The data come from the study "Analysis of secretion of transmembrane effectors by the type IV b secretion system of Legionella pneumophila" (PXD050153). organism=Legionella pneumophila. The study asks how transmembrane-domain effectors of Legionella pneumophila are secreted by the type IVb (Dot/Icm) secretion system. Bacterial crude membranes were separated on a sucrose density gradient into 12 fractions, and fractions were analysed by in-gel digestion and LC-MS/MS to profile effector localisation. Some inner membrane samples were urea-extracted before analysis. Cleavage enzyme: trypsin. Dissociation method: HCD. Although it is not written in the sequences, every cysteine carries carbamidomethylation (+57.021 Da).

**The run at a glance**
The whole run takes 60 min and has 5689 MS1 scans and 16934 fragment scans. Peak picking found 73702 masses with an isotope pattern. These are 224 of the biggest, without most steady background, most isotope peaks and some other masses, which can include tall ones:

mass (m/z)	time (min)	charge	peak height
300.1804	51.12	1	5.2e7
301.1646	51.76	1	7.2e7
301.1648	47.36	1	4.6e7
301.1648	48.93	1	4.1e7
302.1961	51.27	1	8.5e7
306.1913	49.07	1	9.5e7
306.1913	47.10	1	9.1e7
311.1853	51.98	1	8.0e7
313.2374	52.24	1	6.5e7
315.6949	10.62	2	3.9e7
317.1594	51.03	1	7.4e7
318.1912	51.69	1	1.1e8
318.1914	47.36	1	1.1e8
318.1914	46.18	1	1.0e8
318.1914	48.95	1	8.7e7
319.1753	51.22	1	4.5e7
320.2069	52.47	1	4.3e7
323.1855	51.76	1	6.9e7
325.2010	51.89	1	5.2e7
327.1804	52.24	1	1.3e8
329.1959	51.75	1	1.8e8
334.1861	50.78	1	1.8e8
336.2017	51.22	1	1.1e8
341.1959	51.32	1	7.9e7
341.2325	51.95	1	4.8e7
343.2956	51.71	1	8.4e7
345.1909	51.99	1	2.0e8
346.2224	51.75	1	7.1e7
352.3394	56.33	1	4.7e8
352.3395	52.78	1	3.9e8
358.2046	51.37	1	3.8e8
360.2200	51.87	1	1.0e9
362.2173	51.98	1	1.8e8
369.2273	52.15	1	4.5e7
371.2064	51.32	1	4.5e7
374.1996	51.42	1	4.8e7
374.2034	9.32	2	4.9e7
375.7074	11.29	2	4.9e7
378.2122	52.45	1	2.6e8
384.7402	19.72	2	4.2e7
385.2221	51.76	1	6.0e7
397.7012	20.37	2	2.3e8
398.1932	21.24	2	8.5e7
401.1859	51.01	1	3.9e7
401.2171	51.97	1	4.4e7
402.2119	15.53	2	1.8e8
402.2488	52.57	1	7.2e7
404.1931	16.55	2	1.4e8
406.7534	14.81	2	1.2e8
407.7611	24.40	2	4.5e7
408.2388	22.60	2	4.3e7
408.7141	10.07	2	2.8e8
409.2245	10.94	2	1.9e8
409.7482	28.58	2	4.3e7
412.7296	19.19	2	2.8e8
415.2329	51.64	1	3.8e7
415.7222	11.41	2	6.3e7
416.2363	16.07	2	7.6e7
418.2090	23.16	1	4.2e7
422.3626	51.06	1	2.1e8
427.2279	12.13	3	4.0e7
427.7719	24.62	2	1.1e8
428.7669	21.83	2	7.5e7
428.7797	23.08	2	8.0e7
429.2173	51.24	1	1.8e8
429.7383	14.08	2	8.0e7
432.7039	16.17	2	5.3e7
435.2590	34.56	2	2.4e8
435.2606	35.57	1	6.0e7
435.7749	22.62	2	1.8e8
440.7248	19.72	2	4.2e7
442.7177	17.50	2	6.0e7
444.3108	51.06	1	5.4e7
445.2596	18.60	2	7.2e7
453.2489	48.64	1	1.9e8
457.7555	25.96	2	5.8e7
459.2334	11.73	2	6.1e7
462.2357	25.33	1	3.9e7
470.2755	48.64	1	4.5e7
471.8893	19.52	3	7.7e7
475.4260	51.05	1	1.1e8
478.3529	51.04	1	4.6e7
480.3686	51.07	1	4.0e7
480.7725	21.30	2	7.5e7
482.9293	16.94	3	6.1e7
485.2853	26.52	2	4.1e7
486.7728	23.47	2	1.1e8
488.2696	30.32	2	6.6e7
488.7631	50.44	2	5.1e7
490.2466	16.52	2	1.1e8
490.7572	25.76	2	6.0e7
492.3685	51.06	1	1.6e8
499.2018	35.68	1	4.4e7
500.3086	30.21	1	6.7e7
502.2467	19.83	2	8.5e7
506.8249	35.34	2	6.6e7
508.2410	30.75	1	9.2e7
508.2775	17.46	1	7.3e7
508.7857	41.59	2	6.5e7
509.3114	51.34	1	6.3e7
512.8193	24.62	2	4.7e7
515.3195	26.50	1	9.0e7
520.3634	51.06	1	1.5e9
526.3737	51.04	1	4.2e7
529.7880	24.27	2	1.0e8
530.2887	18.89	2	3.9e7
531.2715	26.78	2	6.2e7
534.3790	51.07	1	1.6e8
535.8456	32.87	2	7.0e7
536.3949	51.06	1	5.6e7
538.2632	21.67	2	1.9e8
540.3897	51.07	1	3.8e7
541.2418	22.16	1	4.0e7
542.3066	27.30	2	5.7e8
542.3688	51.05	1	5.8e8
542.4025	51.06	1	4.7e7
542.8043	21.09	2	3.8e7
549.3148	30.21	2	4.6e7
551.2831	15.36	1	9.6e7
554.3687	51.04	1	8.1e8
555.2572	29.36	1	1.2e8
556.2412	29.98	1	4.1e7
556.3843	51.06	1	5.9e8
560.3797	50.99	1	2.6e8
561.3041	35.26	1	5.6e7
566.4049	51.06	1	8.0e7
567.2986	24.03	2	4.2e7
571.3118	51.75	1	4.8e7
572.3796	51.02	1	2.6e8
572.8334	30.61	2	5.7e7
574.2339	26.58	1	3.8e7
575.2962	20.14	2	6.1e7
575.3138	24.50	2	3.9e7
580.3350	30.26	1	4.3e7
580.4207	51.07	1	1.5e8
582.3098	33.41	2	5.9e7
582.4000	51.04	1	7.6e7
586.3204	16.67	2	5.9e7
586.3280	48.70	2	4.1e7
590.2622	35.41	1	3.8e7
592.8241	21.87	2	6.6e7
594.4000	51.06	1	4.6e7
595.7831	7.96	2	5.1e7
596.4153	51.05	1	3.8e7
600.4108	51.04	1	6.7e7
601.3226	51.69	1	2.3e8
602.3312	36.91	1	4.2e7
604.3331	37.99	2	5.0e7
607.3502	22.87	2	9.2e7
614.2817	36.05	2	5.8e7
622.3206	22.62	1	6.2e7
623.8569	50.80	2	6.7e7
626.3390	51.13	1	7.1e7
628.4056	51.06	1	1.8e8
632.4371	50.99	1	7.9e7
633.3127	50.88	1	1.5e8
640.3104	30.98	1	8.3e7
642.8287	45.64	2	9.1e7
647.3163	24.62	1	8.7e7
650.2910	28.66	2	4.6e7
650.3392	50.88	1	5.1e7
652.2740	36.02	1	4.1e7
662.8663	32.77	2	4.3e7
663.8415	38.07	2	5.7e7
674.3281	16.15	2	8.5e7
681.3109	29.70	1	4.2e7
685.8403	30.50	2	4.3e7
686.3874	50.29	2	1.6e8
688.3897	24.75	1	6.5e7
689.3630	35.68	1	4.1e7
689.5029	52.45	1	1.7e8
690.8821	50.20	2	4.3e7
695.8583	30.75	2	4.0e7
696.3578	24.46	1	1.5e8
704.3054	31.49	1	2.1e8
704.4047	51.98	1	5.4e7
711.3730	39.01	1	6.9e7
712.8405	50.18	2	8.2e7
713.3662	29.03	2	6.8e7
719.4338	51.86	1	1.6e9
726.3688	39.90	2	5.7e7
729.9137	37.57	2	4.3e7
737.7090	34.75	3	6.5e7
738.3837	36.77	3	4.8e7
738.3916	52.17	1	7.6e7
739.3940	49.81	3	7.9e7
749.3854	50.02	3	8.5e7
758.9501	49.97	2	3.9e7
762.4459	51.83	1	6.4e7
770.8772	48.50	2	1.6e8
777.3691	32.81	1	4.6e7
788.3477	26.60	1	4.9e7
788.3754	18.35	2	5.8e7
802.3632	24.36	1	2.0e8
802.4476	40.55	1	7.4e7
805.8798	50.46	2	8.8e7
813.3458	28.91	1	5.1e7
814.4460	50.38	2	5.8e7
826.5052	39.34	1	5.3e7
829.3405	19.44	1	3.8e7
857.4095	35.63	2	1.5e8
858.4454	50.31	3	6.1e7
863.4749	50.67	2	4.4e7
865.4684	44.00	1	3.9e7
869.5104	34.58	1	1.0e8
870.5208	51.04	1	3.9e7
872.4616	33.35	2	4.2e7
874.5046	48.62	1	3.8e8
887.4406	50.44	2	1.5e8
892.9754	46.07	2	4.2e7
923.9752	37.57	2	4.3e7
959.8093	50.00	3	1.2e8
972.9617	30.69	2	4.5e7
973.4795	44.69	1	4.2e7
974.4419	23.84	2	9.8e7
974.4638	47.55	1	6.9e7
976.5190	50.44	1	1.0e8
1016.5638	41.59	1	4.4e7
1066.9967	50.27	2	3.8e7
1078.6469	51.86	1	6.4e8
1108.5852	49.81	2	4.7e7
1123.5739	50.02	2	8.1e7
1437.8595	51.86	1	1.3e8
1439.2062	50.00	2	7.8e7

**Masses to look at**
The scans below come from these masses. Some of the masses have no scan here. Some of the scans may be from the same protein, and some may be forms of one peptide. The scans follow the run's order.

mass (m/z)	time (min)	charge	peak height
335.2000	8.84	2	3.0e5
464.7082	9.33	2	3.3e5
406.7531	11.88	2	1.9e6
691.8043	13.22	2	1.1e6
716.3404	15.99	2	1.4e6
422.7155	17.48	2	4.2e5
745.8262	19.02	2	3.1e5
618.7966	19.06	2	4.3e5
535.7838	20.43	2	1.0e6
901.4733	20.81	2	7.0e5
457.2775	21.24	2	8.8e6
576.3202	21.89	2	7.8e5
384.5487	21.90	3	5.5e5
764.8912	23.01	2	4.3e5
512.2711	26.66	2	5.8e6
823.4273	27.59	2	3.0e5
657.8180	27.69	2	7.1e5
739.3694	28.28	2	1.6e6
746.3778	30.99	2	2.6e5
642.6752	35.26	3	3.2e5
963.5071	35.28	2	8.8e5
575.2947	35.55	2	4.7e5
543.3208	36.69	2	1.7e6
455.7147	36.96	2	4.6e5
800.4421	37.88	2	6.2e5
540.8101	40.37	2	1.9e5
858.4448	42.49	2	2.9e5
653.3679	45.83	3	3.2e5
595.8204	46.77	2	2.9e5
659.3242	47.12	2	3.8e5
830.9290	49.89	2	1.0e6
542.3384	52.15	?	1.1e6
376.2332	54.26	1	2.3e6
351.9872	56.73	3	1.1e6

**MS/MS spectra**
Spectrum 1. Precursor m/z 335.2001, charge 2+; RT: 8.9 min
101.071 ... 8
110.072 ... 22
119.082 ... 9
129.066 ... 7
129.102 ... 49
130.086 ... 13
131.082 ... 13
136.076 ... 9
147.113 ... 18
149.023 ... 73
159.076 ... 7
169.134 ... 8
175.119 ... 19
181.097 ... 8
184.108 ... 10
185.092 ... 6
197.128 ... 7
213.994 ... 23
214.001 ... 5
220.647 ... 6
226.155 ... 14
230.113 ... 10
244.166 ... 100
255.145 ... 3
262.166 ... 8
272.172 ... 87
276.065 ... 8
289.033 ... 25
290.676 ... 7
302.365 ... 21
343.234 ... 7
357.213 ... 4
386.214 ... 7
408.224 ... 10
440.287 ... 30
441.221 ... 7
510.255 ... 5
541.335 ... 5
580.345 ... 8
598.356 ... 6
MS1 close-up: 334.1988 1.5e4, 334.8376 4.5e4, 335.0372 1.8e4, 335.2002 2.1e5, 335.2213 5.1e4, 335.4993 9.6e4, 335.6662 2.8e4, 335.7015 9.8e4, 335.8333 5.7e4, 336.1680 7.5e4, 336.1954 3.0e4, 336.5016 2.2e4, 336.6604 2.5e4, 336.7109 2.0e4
Peptide: AGTPVPK, secure
Interpreted peaks: 244.17 [y2], 129.10 [y1-H2O], 440.29 [y4], 147.11 [y1], 226.16 [y2-H2O], 130.09 [y1-NH3], 230.11 [b3], 408.22 [b5-H2O], 101.07 [a2], 580.35 [y6-H2O], 262.17 [y5-H2O(2+)], 343.23 [y3], 290.68 [y6-H2O(2+)], 129.07 [b2], 220.65 [y4(2+)], 598.36 [y6], 541.34 [y5]

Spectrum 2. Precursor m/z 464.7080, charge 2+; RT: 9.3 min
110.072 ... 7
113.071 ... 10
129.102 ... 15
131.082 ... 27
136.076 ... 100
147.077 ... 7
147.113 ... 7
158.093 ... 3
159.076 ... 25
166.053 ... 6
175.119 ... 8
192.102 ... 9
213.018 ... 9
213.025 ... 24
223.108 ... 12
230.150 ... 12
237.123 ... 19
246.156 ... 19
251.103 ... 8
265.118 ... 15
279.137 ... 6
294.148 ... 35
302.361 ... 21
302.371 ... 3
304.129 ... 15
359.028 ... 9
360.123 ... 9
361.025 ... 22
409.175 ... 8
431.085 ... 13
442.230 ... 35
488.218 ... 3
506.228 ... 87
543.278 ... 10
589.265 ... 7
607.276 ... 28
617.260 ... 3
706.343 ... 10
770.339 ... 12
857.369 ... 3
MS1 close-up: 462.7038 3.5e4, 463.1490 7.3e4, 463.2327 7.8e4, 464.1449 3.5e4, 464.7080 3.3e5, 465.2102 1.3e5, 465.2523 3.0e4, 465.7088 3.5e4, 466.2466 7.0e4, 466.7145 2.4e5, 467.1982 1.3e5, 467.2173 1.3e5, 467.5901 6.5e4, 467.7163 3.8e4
Peptide: ASYTPDM[Oxidation]K, secure
Interpreted peaks: 136.08 [immonium Y], 506.23 [y4], 294.15 [y2], 442.23 [y4-CH4SO], 607.28 [y5], 131.08 [a2], 159.08 [b2], 237.12 [internal YT-CO], 265.12 [internal YT], 129.10 [y1-H2O], 304.13 [b3-H2O], 223.11 [internal SY-CO], 230.15 [y2-CH4SO], 770.34 [y6], 543.28 [y5-CH4SO], 706.34 [y6-CH4SO], 360.12 [internal PDM[Oxidation]], 409.18 [y3], 251.10 [internal SY], 589.27 [y5-H2O], 147.11 [y1], 617.26 [b6-H2O], 857.37 [y7], 488.22 [y4-H2O]

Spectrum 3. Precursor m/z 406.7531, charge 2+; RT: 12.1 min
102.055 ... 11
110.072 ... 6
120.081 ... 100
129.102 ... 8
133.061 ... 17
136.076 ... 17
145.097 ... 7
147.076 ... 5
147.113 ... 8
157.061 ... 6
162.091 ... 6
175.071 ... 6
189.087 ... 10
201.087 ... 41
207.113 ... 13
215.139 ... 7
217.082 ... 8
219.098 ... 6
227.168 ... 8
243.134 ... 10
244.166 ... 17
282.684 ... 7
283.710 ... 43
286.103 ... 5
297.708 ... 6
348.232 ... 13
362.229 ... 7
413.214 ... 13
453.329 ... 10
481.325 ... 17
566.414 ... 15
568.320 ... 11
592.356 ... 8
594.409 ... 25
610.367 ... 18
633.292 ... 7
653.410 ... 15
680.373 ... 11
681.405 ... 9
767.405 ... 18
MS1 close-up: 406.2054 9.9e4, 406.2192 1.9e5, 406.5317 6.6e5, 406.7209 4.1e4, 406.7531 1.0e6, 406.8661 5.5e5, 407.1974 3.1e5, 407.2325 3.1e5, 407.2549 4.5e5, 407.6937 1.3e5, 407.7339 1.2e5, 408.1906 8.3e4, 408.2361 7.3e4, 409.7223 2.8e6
Peptide: RKPVLEA, probable
Interpreted peaks: 201.09 [y2-H2O], 594.41 [b5], 481.33 [b4], 566.41 [a5], 102.06 [immonium E], 453.33 [a4], 362.23 [b6(2+)], 219.10 [y2], 297.71 [b5(2+)]

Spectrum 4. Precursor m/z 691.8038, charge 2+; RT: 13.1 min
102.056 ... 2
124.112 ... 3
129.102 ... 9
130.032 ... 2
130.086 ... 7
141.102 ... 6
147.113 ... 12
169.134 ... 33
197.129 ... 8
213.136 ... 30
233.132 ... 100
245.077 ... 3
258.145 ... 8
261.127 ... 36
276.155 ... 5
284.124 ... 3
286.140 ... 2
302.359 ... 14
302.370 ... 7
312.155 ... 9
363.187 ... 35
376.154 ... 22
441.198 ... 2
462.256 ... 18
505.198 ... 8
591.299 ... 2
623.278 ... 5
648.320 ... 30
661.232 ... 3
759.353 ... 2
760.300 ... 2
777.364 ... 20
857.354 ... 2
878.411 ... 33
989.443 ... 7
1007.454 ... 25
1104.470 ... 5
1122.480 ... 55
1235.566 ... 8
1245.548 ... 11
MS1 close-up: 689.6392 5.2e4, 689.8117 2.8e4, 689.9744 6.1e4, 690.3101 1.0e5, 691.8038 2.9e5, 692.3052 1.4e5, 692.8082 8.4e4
Peptide: M[Oxidation]LDETEGEVSEK, secure
Interpreted peaks: 233.13 [a2], 1122.48 [y10], 261.13 [b2], 363.19 [y3], 878.41 [y8], 648.32 [y6], 1007.45 [y9], 376.15 [b3], 777.36 [y7], 462.26 [y4], 147.11 [y1], 129.10 [y1-H2O], 312.16 [b3-CH4SO], 505.20 [b4], 258.15 [y2-H2O], 1235.57 [y11], 197.13 [b2-CH4SO], 989.44 [y9-H2O], 130.09 [y1-NH3], 1104.47 [y10-H2O], 276.16 [y2], 245.08 [internal DE], 591.30 [y5], 102.06 [immonium E], 857.35 [b8-CH4SO], 759.35 [y7-H2O], 286.14 [internal GEV], 441.20 [b4-CH4SO]

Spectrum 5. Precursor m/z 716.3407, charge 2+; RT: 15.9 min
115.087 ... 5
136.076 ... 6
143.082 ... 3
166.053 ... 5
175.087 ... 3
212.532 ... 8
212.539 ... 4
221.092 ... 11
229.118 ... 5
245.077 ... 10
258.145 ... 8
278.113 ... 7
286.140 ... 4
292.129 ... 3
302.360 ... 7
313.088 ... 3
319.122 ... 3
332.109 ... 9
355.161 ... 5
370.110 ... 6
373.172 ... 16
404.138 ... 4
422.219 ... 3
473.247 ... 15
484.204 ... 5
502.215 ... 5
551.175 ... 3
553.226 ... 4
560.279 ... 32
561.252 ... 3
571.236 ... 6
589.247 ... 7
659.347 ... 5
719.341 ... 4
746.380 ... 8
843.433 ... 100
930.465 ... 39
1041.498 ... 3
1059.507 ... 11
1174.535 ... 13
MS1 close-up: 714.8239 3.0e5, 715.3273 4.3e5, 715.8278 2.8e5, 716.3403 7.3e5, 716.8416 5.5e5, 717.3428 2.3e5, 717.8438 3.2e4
Peptide: SGLDESPSVSPNSR, secure
Interpreted peaks: 843.43 [y8], 930.47 [y9], 560.28 [y5], 373.17 [b4], 473.25 [y4], 1174.54 [y11], 1059.51 [y10], 245.08 [internal DE], 332.11 [internal DES], 258.15 [b3], 746.38 [y7], 589.25 [b6], 571.24 [b6-H2O], 659.35 [y6], 484.20 [b5-H2O], 229.12 [internal LD], 355.16 [b4-H2O], 502.22 [b5], 286.14 [internal GLD], 561.25 [a6], 1041.50 [y10-H2O], 422.22 [y8(2+)]

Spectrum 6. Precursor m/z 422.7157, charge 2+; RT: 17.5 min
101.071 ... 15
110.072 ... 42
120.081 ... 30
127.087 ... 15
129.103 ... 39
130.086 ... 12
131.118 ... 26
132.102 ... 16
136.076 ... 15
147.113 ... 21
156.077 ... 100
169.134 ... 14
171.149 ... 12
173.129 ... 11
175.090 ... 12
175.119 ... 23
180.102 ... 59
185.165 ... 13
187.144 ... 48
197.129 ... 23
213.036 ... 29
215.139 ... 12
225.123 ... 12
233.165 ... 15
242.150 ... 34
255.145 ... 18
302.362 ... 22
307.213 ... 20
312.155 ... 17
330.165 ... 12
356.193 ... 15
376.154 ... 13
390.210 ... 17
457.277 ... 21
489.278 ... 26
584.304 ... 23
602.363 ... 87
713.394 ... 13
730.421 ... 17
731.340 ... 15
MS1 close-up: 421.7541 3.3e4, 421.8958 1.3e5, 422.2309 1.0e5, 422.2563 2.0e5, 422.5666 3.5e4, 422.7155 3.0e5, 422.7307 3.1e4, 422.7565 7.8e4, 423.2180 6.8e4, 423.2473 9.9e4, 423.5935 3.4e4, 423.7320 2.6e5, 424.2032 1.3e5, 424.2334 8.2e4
Peptide: LM[Oxidation]DITVH, secure
Interpreted peaks: 156.08 [y1], 110.07 [immonium H], 197.13 [b2-CH4SO], 584.30 [y5], 255.15 [y2], 312.16 [b3-CH4SO], 356.19 [y3], 731.34 [y6], 376.15 [b3], 330.17 [internal DIT]

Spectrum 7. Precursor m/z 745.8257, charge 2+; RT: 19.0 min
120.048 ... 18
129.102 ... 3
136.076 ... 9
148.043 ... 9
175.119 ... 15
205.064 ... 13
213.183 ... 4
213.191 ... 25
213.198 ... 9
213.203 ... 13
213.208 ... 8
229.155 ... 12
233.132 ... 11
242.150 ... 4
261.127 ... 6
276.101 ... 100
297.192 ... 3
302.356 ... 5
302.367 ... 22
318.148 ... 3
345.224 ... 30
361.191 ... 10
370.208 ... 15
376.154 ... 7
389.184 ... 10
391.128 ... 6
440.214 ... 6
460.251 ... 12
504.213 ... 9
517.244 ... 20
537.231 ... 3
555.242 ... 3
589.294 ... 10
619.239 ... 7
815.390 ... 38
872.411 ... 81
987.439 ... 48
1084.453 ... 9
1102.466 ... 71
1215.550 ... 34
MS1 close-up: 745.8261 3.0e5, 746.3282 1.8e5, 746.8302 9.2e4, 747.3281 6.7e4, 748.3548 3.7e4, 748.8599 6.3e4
Peptide: AGM[Oxidation]IDDGPEEDGLR, secure
Interpreted peaks: 276.10 [b3], 872.41 [y8], 1102.47 [y10], 987.44 [y9], 815.39 [y7], 1215.55 [y11], 345.22 [y3], 175.12 [y1], 205.06 [internal GM[Oxidation]], 460.25 [y4], 233.13 [internal M[Oxidation]I-CO], 361.19 [a4], 389.18 [b4], 589.29 [y5], 1084.45 [y10-H2O], 504.21 [b5], 376.15 [internal M[Oxidation]ID], 619.24 [b6], 261.13 [internal M[Oxidation]I], 440.21 [b5-CH4SO], 555.24 [b6-CH4SO], 318.15 [internal GM[Oxidation]I]

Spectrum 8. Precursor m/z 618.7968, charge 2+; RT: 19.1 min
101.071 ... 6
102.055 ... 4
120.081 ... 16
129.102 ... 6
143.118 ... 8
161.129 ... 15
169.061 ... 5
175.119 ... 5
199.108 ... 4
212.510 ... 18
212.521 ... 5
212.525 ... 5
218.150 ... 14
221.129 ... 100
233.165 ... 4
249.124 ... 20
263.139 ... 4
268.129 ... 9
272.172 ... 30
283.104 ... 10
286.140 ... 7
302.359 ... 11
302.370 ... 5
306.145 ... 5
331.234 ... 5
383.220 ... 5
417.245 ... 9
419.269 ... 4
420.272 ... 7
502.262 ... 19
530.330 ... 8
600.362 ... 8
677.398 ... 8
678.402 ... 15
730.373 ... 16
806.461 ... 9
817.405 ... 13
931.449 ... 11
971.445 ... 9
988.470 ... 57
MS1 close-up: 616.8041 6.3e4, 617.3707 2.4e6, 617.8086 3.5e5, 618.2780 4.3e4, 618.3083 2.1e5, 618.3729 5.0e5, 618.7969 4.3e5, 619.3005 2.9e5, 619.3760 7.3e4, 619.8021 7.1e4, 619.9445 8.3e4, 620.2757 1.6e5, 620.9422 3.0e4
Peptide: TFGNSIDTEPR, secure
Interpreted peaks: 221.13 [a2], 988.47 [y9], 272.17 [y2], 249.12 [b2], 502.26 [y4], 120.08 [immonium F], 730.37 [y6], 817.41 [y7], 931.45 [y8], 971.45 [y9-NH3], 175.12 [y1], 306.15 [b3], 102.06 [immonium E]

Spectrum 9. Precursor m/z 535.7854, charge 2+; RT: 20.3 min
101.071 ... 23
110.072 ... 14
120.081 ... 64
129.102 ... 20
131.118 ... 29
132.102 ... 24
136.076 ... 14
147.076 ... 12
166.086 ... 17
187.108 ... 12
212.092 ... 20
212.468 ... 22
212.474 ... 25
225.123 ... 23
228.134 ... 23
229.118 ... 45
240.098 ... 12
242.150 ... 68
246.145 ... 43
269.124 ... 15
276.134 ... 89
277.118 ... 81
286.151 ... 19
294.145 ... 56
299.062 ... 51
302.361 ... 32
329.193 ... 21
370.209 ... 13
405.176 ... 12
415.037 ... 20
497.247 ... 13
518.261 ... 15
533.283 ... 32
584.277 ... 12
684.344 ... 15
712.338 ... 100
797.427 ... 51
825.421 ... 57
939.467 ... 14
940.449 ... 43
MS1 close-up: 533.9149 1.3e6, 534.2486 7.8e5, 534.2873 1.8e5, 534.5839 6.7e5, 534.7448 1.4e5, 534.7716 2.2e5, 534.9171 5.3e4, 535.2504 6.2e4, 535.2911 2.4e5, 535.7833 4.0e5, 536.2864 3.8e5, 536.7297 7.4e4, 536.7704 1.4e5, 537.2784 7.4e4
Peptide: ERPNSQINL, secure
Interpreted peaks: 712.34 [b6], 825.42 [b7], 797.43 [a7], 229.12 [y2-NH3], 246.15 [y2], 132.10 [y1], 101.07 [immonium Q], 228.13 [y2-H2O], 286.15 [b2], 684.34 [a6], 269.12 [b2-NH3], 939.47 [b8], 497.25 [b4], 584.28 [b5]

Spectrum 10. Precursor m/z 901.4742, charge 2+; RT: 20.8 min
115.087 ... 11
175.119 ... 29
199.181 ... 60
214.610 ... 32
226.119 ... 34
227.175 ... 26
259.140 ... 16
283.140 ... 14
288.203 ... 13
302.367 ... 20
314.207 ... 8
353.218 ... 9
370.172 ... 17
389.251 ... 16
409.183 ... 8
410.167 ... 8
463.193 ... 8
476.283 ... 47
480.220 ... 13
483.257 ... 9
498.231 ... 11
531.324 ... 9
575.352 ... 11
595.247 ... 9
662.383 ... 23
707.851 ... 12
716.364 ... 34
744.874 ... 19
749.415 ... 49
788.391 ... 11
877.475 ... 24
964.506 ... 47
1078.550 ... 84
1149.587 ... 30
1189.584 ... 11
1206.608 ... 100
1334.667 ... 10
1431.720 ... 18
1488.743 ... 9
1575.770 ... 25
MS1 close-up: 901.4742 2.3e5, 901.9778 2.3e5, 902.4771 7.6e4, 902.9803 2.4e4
Peptide: IISGPQGANSQSSVSTLR, secure
Interpreted peaks: 1206.61 [y12], 1078.55 [y10], 199.18 [a2], 749.42 [y7], 964.51 [y9], 476.28 [y4], 226.12 [internal PQ], 716.36 [y14(2+)], 1149.59 [y11], 175.12 [y1], 227.18 [b2], 1575.77 [y16], 877.48 [y8], 662.38 [y6], 744.87 [y15(2+)], 1431.72 [y14], 370.17 [internal SGPQ], 389.25 [y3], 283.14 [internal GPQ], 288.20 [y2], 707.85 [y14-NH3(2+)], 788.39 [y16(2+)], 1189.58 [y12-NH3], 575.35 [y5], 1334.67 [y13], 1488.74 [y15], 353.22 [b4-H2O], 314.21 [b3]

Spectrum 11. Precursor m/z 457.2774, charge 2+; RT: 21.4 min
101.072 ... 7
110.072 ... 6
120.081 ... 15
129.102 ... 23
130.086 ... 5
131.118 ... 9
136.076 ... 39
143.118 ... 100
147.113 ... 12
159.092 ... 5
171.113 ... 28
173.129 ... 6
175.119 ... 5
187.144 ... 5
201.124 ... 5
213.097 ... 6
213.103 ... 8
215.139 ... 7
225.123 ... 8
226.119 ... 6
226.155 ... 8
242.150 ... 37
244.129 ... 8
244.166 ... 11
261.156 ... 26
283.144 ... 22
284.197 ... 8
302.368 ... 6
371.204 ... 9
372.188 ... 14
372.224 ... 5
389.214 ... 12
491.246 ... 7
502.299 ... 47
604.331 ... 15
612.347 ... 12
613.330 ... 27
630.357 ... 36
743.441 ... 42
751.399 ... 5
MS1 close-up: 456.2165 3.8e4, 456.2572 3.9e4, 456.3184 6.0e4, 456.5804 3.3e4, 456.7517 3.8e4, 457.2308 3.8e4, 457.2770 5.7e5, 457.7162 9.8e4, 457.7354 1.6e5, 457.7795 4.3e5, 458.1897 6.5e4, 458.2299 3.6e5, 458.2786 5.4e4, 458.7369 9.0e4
Peptide: GIIQLQNK, secure
Interpreted peaks: 143.12 [a2], 502.30 [y4], 743.44 [y6], 242.15 [internal IQ], 630.36 [y5], 171.11 [b2], 613.33 [y5-NH3], 261.16 [y2], 129.10 [y1-H2O], 372.19 [y3-NH3], 389.21 [y3], 147.11 [y1], 371.20 [y3-H2O], 284.20 [b3], 244.13 [y2-NH3], 101.07 [immonium Q], 372.22 [y6(2+)], 130.09 [y1-NH3]

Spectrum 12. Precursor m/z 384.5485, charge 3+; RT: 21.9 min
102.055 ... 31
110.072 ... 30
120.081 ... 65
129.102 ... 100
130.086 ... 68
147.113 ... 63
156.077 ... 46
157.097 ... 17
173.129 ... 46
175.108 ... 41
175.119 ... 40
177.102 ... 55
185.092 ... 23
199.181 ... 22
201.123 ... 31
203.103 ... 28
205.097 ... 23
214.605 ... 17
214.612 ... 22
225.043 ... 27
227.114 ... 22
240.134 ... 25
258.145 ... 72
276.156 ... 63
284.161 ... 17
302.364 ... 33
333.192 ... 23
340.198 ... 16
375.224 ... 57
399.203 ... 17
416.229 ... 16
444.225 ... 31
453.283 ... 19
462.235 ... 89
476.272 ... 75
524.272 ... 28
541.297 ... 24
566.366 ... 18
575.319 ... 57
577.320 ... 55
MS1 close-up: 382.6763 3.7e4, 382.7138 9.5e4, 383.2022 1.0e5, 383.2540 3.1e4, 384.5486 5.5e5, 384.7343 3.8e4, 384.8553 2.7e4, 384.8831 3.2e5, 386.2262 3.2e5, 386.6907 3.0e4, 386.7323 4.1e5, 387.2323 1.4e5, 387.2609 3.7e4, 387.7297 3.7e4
Peptide: KGFELTTVEK, secure
Interpreted peaks: 129.10 [y1-H2O], 462.24 [b4], 476.27 [y4], 258.15 [y2-H2O], 130.09 [y1-NH3], 120.08 [immonium F], 147.11 [y1], 276.16 [y2], 575.32 [b5], 375.22 [y3], 577.32 [y5], 177.10 [internal GF-CO], 173.13 [internal TV-CO], 175.11 [internal TT-CO], 201.12 [internal TV], 102.06 [immonium E], 444.23 [b4-H2O], 203.10 [internal TT], 205.10 [internal GF], 185.09 [internal TT-H2O], 333.19 [b3]

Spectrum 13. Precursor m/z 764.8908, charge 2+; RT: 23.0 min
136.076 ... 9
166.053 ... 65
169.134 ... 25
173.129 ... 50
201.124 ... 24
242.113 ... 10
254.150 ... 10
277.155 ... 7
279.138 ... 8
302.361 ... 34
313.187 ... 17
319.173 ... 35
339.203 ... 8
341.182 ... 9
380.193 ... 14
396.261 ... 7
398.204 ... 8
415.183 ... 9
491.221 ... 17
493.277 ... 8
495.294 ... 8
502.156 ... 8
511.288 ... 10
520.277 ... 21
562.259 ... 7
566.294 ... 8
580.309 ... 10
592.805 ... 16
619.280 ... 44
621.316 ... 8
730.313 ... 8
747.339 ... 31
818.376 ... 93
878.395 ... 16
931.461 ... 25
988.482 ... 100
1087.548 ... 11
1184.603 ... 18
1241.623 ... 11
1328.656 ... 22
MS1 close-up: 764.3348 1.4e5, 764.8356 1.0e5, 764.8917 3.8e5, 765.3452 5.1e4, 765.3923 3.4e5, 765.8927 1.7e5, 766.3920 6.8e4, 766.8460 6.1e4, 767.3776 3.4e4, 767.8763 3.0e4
Peptide: SISGPVGIAQGAGDSGR, secure
Interpreted peaks: 988.48 [y11], 818.38 [y9], 173.13 [a2], 619.28 [y7], 319.17 [y3], 747.34 [y8], 931.46 [y10], 201.12 [b2], 1328.66 [y15], 1184.60 [y13], 491.22 [y5], 313.19 [internal IAQ], 592.81 [y13(2+)], 1087.55 [y12], 1241.62 [y14], 580.31 [b7-H2O], 242.11 [internal SGP], 254.15 [internal GPV], 341.18 [internal SGPV], 730.31 [y8-NH3], 621.32 [y14(2+)], 562.26 [y6]

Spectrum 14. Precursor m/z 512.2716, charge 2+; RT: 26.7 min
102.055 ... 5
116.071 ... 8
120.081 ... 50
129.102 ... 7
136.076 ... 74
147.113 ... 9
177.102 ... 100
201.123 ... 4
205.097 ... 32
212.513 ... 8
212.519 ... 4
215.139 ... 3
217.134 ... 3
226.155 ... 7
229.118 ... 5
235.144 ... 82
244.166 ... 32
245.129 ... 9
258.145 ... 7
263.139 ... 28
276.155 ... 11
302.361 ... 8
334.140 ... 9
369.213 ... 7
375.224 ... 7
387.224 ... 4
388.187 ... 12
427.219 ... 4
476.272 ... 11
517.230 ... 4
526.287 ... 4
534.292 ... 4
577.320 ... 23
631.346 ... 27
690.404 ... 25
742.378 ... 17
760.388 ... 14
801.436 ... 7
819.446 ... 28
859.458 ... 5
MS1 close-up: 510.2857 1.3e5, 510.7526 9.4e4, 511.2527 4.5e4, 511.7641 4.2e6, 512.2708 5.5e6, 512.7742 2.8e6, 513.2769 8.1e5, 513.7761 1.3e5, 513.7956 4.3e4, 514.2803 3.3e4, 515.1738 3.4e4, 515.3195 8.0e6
Relative to scan 12, this peptide measures about 128.10 Da lighter. The peaks in common include scan 12's y1, y2, y3, y4 and y5. Shifted by that mass: scan 12's b3 to 205.10 (b2 here), b4 to 334.14 (b3 here).
Peptide: GFELTTVEK, secure
Interpreted peaks: 177.10 [a2], 120.08 [immonium F], 205.10 [b2], 819.45 [y7], 690.40 [y6], 577.32 [y5], 276.16 [y2], 476.27 [y4], 147.11 [y1], 334.14 [b3], 801.44 [y7-H2O], 129.10 [y1-H2O], 258.15 [y2-H2O], 375.22 [y3], 102.06 [immonium E], 229.12 [internal VE], 201.12 [internal TV], 215.14 [internal LT]

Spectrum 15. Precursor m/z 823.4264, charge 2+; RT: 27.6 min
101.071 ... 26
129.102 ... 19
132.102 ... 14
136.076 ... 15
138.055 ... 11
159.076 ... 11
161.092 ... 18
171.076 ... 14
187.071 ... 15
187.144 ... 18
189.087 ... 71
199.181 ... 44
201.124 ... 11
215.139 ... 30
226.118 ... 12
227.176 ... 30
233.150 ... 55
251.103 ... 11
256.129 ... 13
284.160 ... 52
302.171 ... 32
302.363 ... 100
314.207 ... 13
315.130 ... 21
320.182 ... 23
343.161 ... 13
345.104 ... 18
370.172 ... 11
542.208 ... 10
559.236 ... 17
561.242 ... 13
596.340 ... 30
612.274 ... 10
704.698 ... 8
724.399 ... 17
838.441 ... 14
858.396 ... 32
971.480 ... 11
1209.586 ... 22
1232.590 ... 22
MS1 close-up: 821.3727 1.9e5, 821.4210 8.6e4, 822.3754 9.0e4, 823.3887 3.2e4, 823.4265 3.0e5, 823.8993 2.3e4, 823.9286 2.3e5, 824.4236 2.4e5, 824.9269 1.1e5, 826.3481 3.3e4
Against scan 10, this peptide measures about 156.10 Da lighter. Recurring here: scan 10's b2 and b3. Moved by the same mass: that scan's y2 to 132.10 (y1 here), y3 to 233.15 (y2 here), y4 to 320.18 (y3 here).
Peptide: IISGPQGANSQSSVSTL, secure
Interpreted peaks: 233.15 [y2], 199.18 [a2], 302.17 [y3-H2O], 215.14 [y2-H2O], 227.18 [b2], 596.34 [b6], 101.07 [immonium Q], 320.18 [y3], 1209.59 [b13-H2O], 724.40 [b8], 838.44 [b9], 132.10 [y1], 314.21 [b3], 370.17 [internal SGPQ]

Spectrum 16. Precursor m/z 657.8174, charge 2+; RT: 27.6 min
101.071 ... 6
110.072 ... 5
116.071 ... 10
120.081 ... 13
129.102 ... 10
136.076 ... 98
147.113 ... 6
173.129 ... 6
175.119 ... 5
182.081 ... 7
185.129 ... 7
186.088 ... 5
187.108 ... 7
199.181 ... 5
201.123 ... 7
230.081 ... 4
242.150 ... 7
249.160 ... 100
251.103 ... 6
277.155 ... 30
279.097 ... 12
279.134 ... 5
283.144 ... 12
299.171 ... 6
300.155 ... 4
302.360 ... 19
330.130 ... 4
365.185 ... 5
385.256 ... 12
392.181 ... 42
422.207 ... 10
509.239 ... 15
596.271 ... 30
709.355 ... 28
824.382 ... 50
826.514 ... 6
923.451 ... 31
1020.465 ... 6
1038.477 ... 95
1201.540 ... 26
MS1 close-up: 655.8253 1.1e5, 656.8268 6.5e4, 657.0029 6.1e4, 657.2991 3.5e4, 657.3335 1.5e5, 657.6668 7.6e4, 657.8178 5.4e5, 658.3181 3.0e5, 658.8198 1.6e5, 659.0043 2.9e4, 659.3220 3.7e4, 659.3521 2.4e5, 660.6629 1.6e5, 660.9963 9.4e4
Peptide: IYDVDLSSGSMK, secure
Interpreted peaks: 249.16 [a2], 136.08 [immonium Y], 1038.48 [y10], 824.38 [y8], 392.18 [b3], 923.45 [y9], 596.27 [y6], 277.16 [b2], 709.36 [y7], 1201.54 [y11], 509.24 [y5], 279.10 [internal YD], 422.21 [y4], 129.10 [y1-H2O], 201.12 [internal LS], 147.11 [y1], 1020.47 [y10-H2O], 173.13 [internal LS-CO], 251.10 [internal YD-CO], 365.19 [y3], 330.13 [internal DVD]

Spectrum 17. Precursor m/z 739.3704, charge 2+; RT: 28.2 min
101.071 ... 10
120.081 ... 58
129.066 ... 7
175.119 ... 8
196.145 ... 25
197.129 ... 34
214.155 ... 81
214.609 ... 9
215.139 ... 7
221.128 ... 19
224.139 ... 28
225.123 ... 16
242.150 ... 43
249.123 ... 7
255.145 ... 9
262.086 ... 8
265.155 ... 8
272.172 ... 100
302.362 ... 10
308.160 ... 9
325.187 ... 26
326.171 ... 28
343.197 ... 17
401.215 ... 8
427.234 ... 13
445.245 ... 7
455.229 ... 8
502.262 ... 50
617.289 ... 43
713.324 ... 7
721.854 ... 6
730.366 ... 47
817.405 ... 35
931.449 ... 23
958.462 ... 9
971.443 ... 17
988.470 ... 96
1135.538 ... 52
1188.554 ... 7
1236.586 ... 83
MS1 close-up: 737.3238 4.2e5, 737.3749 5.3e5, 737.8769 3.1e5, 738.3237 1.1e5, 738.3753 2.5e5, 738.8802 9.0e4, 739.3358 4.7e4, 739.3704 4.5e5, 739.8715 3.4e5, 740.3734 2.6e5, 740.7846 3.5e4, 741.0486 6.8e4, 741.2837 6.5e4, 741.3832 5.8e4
Against scan 8, this peptide measures about 241.15 Da heavier. Shared peaks include that scan's y1, y2, y4, y6, y7, y8 and y9.
Peptide: QLTFGNSIDTEPR, secure
Interpreted peaks: 272.17 [y2], 988.47 [y9], 1236.59 [y11], 214.16 [a2], 120.08 [immonium F], 1135.54 [y10], 502.26 [y4], 730.37 [y6], 242.15 [b2], 617.29 [y5], 817.41 [y7], 197.13 [internal LT-H2O], 224.14 [b2-H2O], 326.17 [b3-NH3], 325.19 [b3-H2O], 931.45 [y8], 221.13 [internal TF-CO], 343.20 [b3], 971.44 [y9-NH3], 225.12 [b2-NH3], 101.07 [a1], 958.46 [b9-H2O], 255.15 [y2-NH3], 175.12 [y1], 401.22 [y3], 249.12 [internal TF], 1188.55 [b11-H2O], 215.14 [internal LT]

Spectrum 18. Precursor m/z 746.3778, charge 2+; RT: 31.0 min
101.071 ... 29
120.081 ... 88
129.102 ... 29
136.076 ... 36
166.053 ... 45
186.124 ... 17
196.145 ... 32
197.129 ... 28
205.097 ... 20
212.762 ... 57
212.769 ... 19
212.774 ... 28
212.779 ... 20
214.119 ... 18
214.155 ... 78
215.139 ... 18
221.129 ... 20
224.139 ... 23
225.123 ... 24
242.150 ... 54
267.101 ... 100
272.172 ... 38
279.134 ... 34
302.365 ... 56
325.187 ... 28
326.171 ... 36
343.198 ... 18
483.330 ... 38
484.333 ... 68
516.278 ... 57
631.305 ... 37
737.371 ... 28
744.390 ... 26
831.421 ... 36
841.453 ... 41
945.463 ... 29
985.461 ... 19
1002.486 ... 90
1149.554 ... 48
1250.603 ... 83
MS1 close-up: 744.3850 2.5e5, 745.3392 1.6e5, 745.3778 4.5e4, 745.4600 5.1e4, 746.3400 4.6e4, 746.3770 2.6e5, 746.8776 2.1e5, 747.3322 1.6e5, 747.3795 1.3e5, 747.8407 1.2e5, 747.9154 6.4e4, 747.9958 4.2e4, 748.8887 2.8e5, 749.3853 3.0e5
Relative to scan 17, the neutral mass is about 14.01 Da heavier. The peaks in common include that scan's b2, b3 and y2. Moved by the same mass: that scan's y4 to 516.28, y5 to 631.31, y6 to 744.39, y7 to 831.42, y8 to 945.46.
Peptide: QLTFGNSIDTE[Methyl]PR, probable
Interpreted peaks: 1002.49 [y9], 120.08 [immonium F], 1250.60 [y11], 214.16 [a2], 516.28 [y4], 242.15 [b2], 1149.55 [y10], 272.17 [y2], 631.31 [y5], 831.42 [y7], 326.17 [b3-NH3], 101.07 [a1], 945.46 [y8], 197.13 [internal LT-H2O], 325.19 [b3-H2O], 737.37 [precursor-H2O(2+)], 744.39 [y6], 225.12 [b2-NH3], 224.14 [b2-H2O], 205.10 [internal FG], 985.46 [y9-NH3], 343.20 [b3], 215.14 [internal LT]

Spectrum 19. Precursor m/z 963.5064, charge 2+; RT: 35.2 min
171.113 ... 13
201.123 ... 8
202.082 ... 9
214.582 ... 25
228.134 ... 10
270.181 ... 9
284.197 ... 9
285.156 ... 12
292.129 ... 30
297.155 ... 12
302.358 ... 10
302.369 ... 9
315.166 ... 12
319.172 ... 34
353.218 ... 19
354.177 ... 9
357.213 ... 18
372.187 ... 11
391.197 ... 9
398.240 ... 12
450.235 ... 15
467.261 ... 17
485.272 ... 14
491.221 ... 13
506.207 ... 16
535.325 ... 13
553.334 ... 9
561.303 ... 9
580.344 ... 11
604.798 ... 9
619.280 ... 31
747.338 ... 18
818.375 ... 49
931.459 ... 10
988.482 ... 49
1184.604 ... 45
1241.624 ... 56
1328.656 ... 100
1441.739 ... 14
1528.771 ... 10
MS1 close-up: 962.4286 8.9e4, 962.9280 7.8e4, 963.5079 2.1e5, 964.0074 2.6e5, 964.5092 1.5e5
Compared with scan 13, the neutral mass is about 397.23 Da heavier. Recurring here: scan 13's y7, y8, y9, y10, y11, y13, y14 and y15.
Peptide: LGLNSISGPVGIAQGAGDSGR, secure
Interpreted peaks: 1328.66 [y15], 1241.62 [y14], 818.38 [y9], 988.48 [y11], 1184.60 [y13], 319.17 [y3], 619.28 [y7], 747.34 [y8], 467.26 [b5-H2O], 1441.74 [y16], 485.27 [b5], 491.22 [y5], 171.11 [b2], 297.16 [internal LNS-H2O], 315.17 [internal LNS], 398.24 [b4], 285.16 [internal GLN], 580.34 [b6-H2O], 372.19 [internal GLNS], 931.46 [y10], 228.13 [internal LN], 1528.77 [y17], 202.08 [internal NS], 284.20 [b3], 270.18 [internal VGI], 201.12 [internal SI]

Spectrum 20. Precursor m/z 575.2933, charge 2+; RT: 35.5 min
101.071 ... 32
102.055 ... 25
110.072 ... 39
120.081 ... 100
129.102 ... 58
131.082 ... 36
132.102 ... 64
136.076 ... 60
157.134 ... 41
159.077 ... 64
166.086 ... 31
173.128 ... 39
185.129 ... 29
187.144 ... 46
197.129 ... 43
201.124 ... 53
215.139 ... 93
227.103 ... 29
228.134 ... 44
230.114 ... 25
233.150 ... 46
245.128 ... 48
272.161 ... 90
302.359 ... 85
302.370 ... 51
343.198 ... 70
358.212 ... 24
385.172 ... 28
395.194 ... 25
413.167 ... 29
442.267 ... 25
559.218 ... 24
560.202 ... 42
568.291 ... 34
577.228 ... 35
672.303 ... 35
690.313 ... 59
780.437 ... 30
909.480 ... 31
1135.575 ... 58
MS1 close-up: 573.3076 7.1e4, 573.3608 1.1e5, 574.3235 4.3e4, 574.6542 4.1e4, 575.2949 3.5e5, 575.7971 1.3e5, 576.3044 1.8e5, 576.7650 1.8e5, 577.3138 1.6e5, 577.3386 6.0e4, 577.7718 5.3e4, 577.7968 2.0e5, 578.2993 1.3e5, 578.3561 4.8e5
Peptide: QSDVM[Oxidation]IVAGTL, probable
Interpreted peaks: 215.14 [y2-H2O], 272.16 [y3-H2O], 343.20 [y4-H2O], 132.10 [y1], 690.31 [b6], 233.15 [y2], 228.13 [internal VAG], 560.20 [b5-NH3], 672.30 [b6-H2O], 577.23 [b5], 101.07 [a1], 413.17 [b4-NH3], 442.27 [y5-H2O], 230.11 [internal AGT], 559.22 [b5-H2O]

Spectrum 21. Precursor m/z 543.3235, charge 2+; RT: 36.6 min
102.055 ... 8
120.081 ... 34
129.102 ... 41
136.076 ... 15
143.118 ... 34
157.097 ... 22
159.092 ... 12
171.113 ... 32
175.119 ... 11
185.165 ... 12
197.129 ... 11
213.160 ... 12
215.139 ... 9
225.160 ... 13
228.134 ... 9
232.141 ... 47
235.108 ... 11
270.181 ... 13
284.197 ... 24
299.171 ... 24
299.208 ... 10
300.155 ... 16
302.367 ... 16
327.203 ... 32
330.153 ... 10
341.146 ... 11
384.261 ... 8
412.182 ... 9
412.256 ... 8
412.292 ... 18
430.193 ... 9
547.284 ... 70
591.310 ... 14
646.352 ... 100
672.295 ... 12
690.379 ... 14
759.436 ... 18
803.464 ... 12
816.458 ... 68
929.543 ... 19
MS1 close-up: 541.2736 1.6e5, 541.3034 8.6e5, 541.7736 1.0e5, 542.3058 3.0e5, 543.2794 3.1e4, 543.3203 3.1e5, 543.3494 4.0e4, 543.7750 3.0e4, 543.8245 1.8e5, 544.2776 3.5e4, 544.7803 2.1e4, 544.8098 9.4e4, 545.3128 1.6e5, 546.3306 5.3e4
Peptide: GVLGIVSIDGR, probable
Interpreted peaks: 646.35 [y6], 547.28 [y5], 816.46 [y8], 232.14 [y2], 129.10 [a2], 143.12 [internal LG-CO], 171.11 [internal LG], 327.20 [b4], 284.20 [internal LGI], 157.10 [b2], 929.54 [y9], 759.44 [y7], 270.18 [b3], 185.17 [internal VL-CO], 213.16 [internal VL], 175.12 [y1], 299.21 [a4]

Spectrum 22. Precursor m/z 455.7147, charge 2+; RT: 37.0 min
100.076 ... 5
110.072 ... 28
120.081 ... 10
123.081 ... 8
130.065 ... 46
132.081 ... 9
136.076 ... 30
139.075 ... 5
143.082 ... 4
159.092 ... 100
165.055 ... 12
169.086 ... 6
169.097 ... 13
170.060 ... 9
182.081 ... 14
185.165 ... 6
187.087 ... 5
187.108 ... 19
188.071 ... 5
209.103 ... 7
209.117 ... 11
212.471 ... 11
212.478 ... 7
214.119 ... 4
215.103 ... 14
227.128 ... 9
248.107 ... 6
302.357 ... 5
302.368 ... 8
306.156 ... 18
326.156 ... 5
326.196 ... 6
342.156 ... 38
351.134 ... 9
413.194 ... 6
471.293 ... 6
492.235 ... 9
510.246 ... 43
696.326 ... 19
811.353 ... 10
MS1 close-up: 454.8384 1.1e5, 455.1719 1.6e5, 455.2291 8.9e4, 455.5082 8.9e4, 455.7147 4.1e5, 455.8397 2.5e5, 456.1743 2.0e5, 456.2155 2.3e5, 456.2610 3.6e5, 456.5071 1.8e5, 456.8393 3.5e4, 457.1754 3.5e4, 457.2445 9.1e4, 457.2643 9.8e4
Peptide: VDWPAHW, secure
Interpreted peaks: 159.09 [immonium W], 510.25 [y4], 342.16 [y2], 110.07 [immonium H], 696.33 [y5], 187.11 [a2], 306.16 [internal PAH], 215.10 [b2], 169.10 [internal PA], 811.35 [y6], 492.24 [y4-H2O], 209.10 [internal AH], 413.19 [y3], 187.09 [y1-H2O]

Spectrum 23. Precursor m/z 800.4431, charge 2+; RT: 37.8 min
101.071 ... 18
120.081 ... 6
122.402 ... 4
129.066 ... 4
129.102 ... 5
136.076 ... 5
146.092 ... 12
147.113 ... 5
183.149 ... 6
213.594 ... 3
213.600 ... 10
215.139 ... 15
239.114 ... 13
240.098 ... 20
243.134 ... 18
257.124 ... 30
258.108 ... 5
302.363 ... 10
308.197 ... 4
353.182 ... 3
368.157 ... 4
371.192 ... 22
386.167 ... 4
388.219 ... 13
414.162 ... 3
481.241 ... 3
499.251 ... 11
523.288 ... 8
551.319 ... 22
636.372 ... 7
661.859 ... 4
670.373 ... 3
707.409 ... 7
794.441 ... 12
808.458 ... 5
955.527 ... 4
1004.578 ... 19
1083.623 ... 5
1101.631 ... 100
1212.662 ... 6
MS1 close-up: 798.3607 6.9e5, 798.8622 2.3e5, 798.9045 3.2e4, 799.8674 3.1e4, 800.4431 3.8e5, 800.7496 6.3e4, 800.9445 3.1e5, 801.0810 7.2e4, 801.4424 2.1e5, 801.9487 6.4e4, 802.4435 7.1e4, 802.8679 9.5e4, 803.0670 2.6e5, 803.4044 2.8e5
Peptide: LEQQPPISALGTAFK, secure
Interpreted peaks: 1101.63 [y11], 257.12 [internal QQ], 371.19 [b3], 551.32 [y11(2+)], 240.10 [internal EQ-H2O], 1004.58 [y10], 101.07 [immonium Q], 243.13 [b2], 215.14 [a2], 794.44 [y8], 499.25 [b4], 523.29 [y5], 636.37 [y6], 707.41 [y7], 1212.66 [y12-NH3], 120.08 [immonium F], 1083.62 [y11-H2O], 129.10 [y1-H2O], 147.11 [y1], 258.11 [internal EQ], 368.16 [internal EQQ-H2O], 386.17 [internal EQQ], 308.20 [internal PPI], 353.18 [b3-H2O], 481.24 [b4-H2O], 670.37 [y13-H2O(2+)]

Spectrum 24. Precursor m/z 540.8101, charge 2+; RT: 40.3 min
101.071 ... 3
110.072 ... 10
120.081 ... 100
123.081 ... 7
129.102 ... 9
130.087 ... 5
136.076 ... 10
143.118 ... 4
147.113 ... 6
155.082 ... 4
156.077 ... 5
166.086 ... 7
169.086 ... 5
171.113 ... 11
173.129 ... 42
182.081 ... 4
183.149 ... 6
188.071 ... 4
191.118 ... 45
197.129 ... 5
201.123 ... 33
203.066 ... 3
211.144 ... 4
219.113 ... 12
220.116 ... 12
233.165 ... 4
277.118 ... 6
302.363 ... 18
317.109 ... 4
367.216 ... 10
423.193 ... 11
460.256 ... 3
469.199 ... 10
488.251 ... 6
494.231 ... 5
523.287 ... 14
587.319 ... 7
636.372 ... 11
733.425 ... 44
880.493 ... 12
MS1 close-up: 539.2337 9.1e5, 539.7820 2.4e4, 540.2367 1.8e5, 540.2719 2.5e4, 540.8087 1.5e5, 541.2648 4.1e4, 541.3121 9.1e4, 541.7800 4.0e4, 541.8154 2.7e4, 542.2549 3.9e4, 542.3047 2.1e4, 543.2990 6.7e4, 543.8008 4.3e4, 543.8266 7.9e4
Peptide: SLFPLGGYVK, secure
Interpreted peaks: 120.08 [immonium F], 733.43 [y7], 173.13 [a2], 201.12 [b2], 523.29 [y5], 880.49 [y8], 171.11 [internal LG], 636.37 [y6], 136.08 [immonium Y], 367.22 [y7(2+)], 129.10 [y1-H2O], 587.32 [internal PLGGYV], 488.25 [internal PLGGY], 183.15 [internal PL-CO], 147.11 [y1], 130.09 [y1-NH3], 211.14 [internal PL], 143.12 [internal LG-CO]

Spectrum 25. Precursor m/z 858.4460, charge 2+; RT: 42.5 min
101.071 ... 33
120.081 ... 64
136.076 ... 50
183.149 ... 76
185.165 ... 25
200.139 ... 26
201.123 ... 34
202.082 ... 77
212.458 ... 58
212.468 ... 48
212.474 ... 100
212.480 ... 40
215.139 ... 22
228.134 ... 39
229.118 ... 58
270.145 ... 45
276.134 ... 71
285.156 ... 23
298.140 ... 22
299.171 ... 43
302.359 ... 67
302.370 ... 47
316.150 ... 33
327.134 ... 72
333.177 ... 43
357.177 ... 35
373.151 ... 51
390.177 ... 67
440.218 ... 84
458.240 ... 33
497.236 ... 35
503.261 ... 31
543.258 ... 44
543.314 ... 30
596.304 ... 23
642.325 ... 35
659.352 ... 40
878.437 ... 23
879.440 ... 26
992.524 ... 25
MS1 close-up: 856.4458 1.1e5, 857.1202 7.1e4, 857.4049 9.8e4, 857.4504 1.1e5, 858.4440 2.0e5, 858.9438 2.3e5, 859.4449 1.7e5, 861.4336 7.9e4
Peptide: QFNIGVQNTGGGPISNL, probable
Interpreted peaks: 276.13 [b2], 390.18 [b3], 120.08 [immonium F], 229.12 [y2-NH3], 373.15 [b3-NH3], 543.26 [b5-NH3], 333.18 [y3], 659.35 [b6], 228.13 [y2-H2O], 642.33 [b6-NH3], 101.07 [a1], 316.15 [y3-NH3], 503.26 [b4], 543.31 [y5], 285.16 [internal NIG]

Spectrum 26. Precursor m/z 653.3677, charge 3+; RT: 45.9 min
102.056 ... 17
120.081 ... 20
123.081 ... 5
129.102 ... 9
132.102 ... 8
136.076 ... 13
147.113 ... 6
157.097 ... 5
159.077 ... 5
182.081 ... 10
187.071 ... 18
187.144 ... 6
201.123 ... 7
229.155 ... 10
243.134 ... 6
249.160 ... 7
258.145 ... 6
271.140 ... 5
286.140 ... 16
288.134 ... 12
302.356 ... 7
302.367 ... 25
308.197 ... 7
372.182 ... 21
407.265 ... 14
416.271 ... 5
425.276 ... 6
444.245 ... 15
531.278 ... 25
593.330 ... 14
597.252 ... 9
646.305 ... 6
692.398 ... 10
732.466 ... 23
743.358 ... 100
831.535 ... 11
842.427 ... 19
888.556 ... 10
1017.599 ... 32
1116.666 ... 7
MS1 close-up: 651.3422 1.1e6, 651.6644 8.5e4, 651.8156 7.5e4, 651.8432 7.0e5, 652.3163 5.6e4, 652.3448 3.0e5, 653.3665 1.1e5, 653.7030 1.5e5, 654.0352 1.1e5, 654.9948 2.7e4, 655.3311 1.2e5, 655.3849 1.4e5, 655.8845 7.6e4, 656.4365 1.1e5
Peptide: IPTIPPIVGEVVPDSPAEK, secure
Interpreted peaks: 743.36 [y7], 1017.60 [b10], 531.28 [y5], 732.47 [b7], 372.18 [y7(2+)], 842.43 [y8], 187.07 [internal GE], 102.06 [immonium E], 286.14 [internal VGE], 444.25 [y4], 593.33 [internal PPIVGE], 407.27 [b4-H2O], 831.54 [b8], 888.56 [b9], 129.10 [y1-H2O], 597.25 [internal PDSPAE], 308.20 [internal IPP], 1116.67 [b11], 646.31 [y6], 147.11 [y1], 425.28 [b4], 258.15 [y2-H2O], 159.08 [internal GE-CO], 157.10 [internal VG]

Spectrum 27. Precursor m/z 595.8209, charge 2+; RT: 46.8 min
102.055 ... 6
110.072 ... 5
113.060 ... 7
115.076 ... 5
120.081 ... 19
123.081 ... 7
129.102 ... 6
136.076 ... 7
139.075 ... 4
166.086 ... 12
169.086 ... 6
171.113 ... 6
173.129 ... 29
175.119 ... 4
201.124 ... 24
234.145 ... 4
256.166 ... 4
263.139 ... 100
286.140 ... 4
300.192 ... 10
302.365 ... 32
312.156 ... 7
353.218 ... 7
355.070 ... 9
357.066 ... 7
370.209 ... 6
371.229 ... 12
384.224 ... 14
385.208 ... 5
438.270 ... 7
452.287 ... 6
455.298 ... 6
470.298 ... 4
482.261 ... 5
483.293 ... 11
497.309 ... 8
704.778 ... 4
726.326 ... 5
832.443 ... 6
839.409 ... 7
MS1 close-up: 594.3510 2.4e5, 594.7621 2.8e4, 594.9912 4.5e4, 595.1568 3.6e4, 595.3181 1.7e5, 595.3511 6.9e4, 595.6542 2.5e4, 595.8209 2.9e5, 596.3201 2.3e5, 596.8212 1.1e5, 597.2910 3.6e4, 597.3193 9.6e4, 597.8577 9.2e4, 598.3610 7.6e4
Peptide: TVVAVDLTEPF, secure
Interpreted peaks: 263.14 [y2], 173.13 [a2], 201.12 [b2], 120.08 [immonium F], 166.09 [y1], 371.23 [b4], 300.19 [b3], 353.22 [b4-H2O], 102.06 [immonium E], 171.11 [internal VA], 452.29 [b5-H2O], 385.21 [internal VAVD], 286.14 [internal AVD], 470.30 [b5]

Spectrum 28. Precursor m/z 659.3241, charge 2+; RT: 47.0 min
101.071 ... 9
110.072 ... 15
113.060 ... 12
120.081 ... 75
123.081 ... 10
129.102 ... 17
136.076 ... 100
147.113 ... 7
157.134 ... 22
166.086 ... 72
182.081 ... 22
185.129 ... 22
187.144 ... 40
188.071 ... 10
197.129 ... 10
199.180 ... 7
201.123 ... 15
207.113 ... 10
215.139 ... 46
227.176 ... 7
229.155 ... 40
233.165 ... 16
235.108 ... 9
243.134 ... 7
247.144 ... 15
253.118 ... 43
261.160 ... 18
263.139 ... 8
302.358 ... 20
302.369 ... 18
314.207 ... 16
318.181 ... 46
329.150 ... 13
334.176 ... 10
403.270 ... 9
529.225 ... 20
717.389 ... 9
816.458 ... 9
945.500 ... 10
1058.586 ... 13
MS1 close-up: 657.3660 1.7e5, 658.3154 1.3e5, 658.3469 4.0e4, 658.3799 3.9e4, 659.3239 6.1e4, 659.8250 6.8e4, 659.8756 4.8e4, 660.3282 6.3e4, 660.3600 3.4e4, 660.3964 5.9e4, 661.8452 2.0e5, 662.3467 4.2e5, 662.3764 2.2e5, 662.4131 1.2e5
Peptide: TIVFPSDTQYF, uncertain
Interpreted peaks: 136.08 [immonium Y], 120.08 [immonium F], 166.09 [y1], 215.14 [b2], 187.14 [a2], 529.23 [internal PSDTQ], 314.21 [b3], 247.14 [internal VF], 329.15 [y2], 197.13 [b2-H2O], 101.07 [immonium Q]

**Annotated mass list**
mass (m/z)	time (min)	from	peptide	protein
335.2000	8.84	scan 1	AGTPVPK	htpX
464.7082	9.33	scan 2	ASYTPDM[Oxidation]K	tolB
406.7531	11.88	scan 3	RKPVLEA	nuoB
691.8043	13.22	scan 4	M[Oxidation]LDETEGEVSEK	rseP
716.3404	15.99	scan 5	SGLDESPSVSPNSR	tolB
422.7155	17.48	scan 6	LM[Oxidation]DITVH	rseP
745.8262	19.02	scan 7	AGM[Oxidation]IDDGPEEDGLR	Outer membrane protein (A0A378KCP8)
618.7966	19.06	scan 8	TFGNSIDTEPR	tolB
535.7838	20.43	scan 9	ERPNSQINL	rseP
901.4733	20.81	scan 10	IISGPQGANSQSSVSTLR	tolB
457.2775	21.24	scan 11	GIIQLQNK	nuoB
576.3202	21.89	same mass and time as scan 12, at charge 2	KGFELTTVEK	nuoB
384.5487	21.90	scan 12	KGFELTTVEK	nuoB
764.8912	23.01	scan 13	SISGPVGIAQGAGDSGR	rseP
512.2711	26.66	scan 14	GFELTTVEK	nuoB
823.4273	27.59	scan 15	IISGPQGANSQSSVSTL	tolB
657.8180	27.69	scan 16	IYDVDLSSGSMK	tolB
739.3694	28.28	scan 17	QLTFGNSIDTEPR	tolB
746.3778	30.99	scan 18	QLTFGNSIDTE[Methyl]PR	tolB
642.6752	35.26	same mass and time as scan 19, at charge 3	LGLNSISGPVGIAQGAGDSGR	rseP
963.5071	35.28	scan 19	LGLNSISGPVGIAQGAGDSGR	rseP
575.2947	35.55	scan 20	QSDVM[Oxidation]IVAGTL	nuoB
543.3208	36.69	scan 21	GVLGIVSIDGR	tolB
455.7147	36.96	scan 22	VDWPAHW	rseP
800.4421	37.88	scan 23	LEQQPPISALGTAFK	rseP
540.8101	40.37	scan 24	SLFPLGGYVK	rseP
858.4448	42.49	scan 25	QFNIGVQNTGGGPISNL	tolB
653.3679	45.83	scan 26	IPTIPPIVGEVVPDSPAEK	rseP
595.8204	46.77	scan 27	TVVAVDLTEPF	Outer membrane protein (A0A378KCP8)
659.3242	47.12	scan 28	TIVFPSDTQYF (uncertain)	Outer membrane protein (A0A378KCP8), if the peptide is right
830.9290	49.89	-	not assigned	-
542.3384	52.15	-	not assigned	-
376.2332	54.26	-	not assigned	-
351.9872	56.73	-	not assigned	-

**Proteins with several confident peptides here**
- Scans 2, 5, 8, 10, 15, 16, 17, 18, 21 and 25: 9 peptides of Tol-Pal system protein TolB (tolB, Q5ZV69). These scans cover residues 64-81, 258-282, 325-332, 343-359, 362-375 and 387-397 of its 419 residues.
- Scans 3, 11, 12, 14 and 20: 5 peptides of NADH-quinone oxidoreductase subunit B (nuoB, Q5ZRT9). These scans cover residues 9-18, 65-75, 142-149 and 152-158 of its 158 residues.
- Scans 4, 6, 9, 13, 19, 22, 23, 24 and 26: 9 peptides of Zinc metalloprotease (rseP, A0AAN5PJN1). These scans cover residues 84-105, 242-260, 289-297, 305-311, 332-338, 341-355 and 376-396 of its 475 residues.
- Scans 7 and 27: 2 peptides of Outer membrane protein (JBK99_12835, A0A378KCP8). These scans cover residues 94-104 and 305-318 of its 390 residues. Scan 28 may belong here too.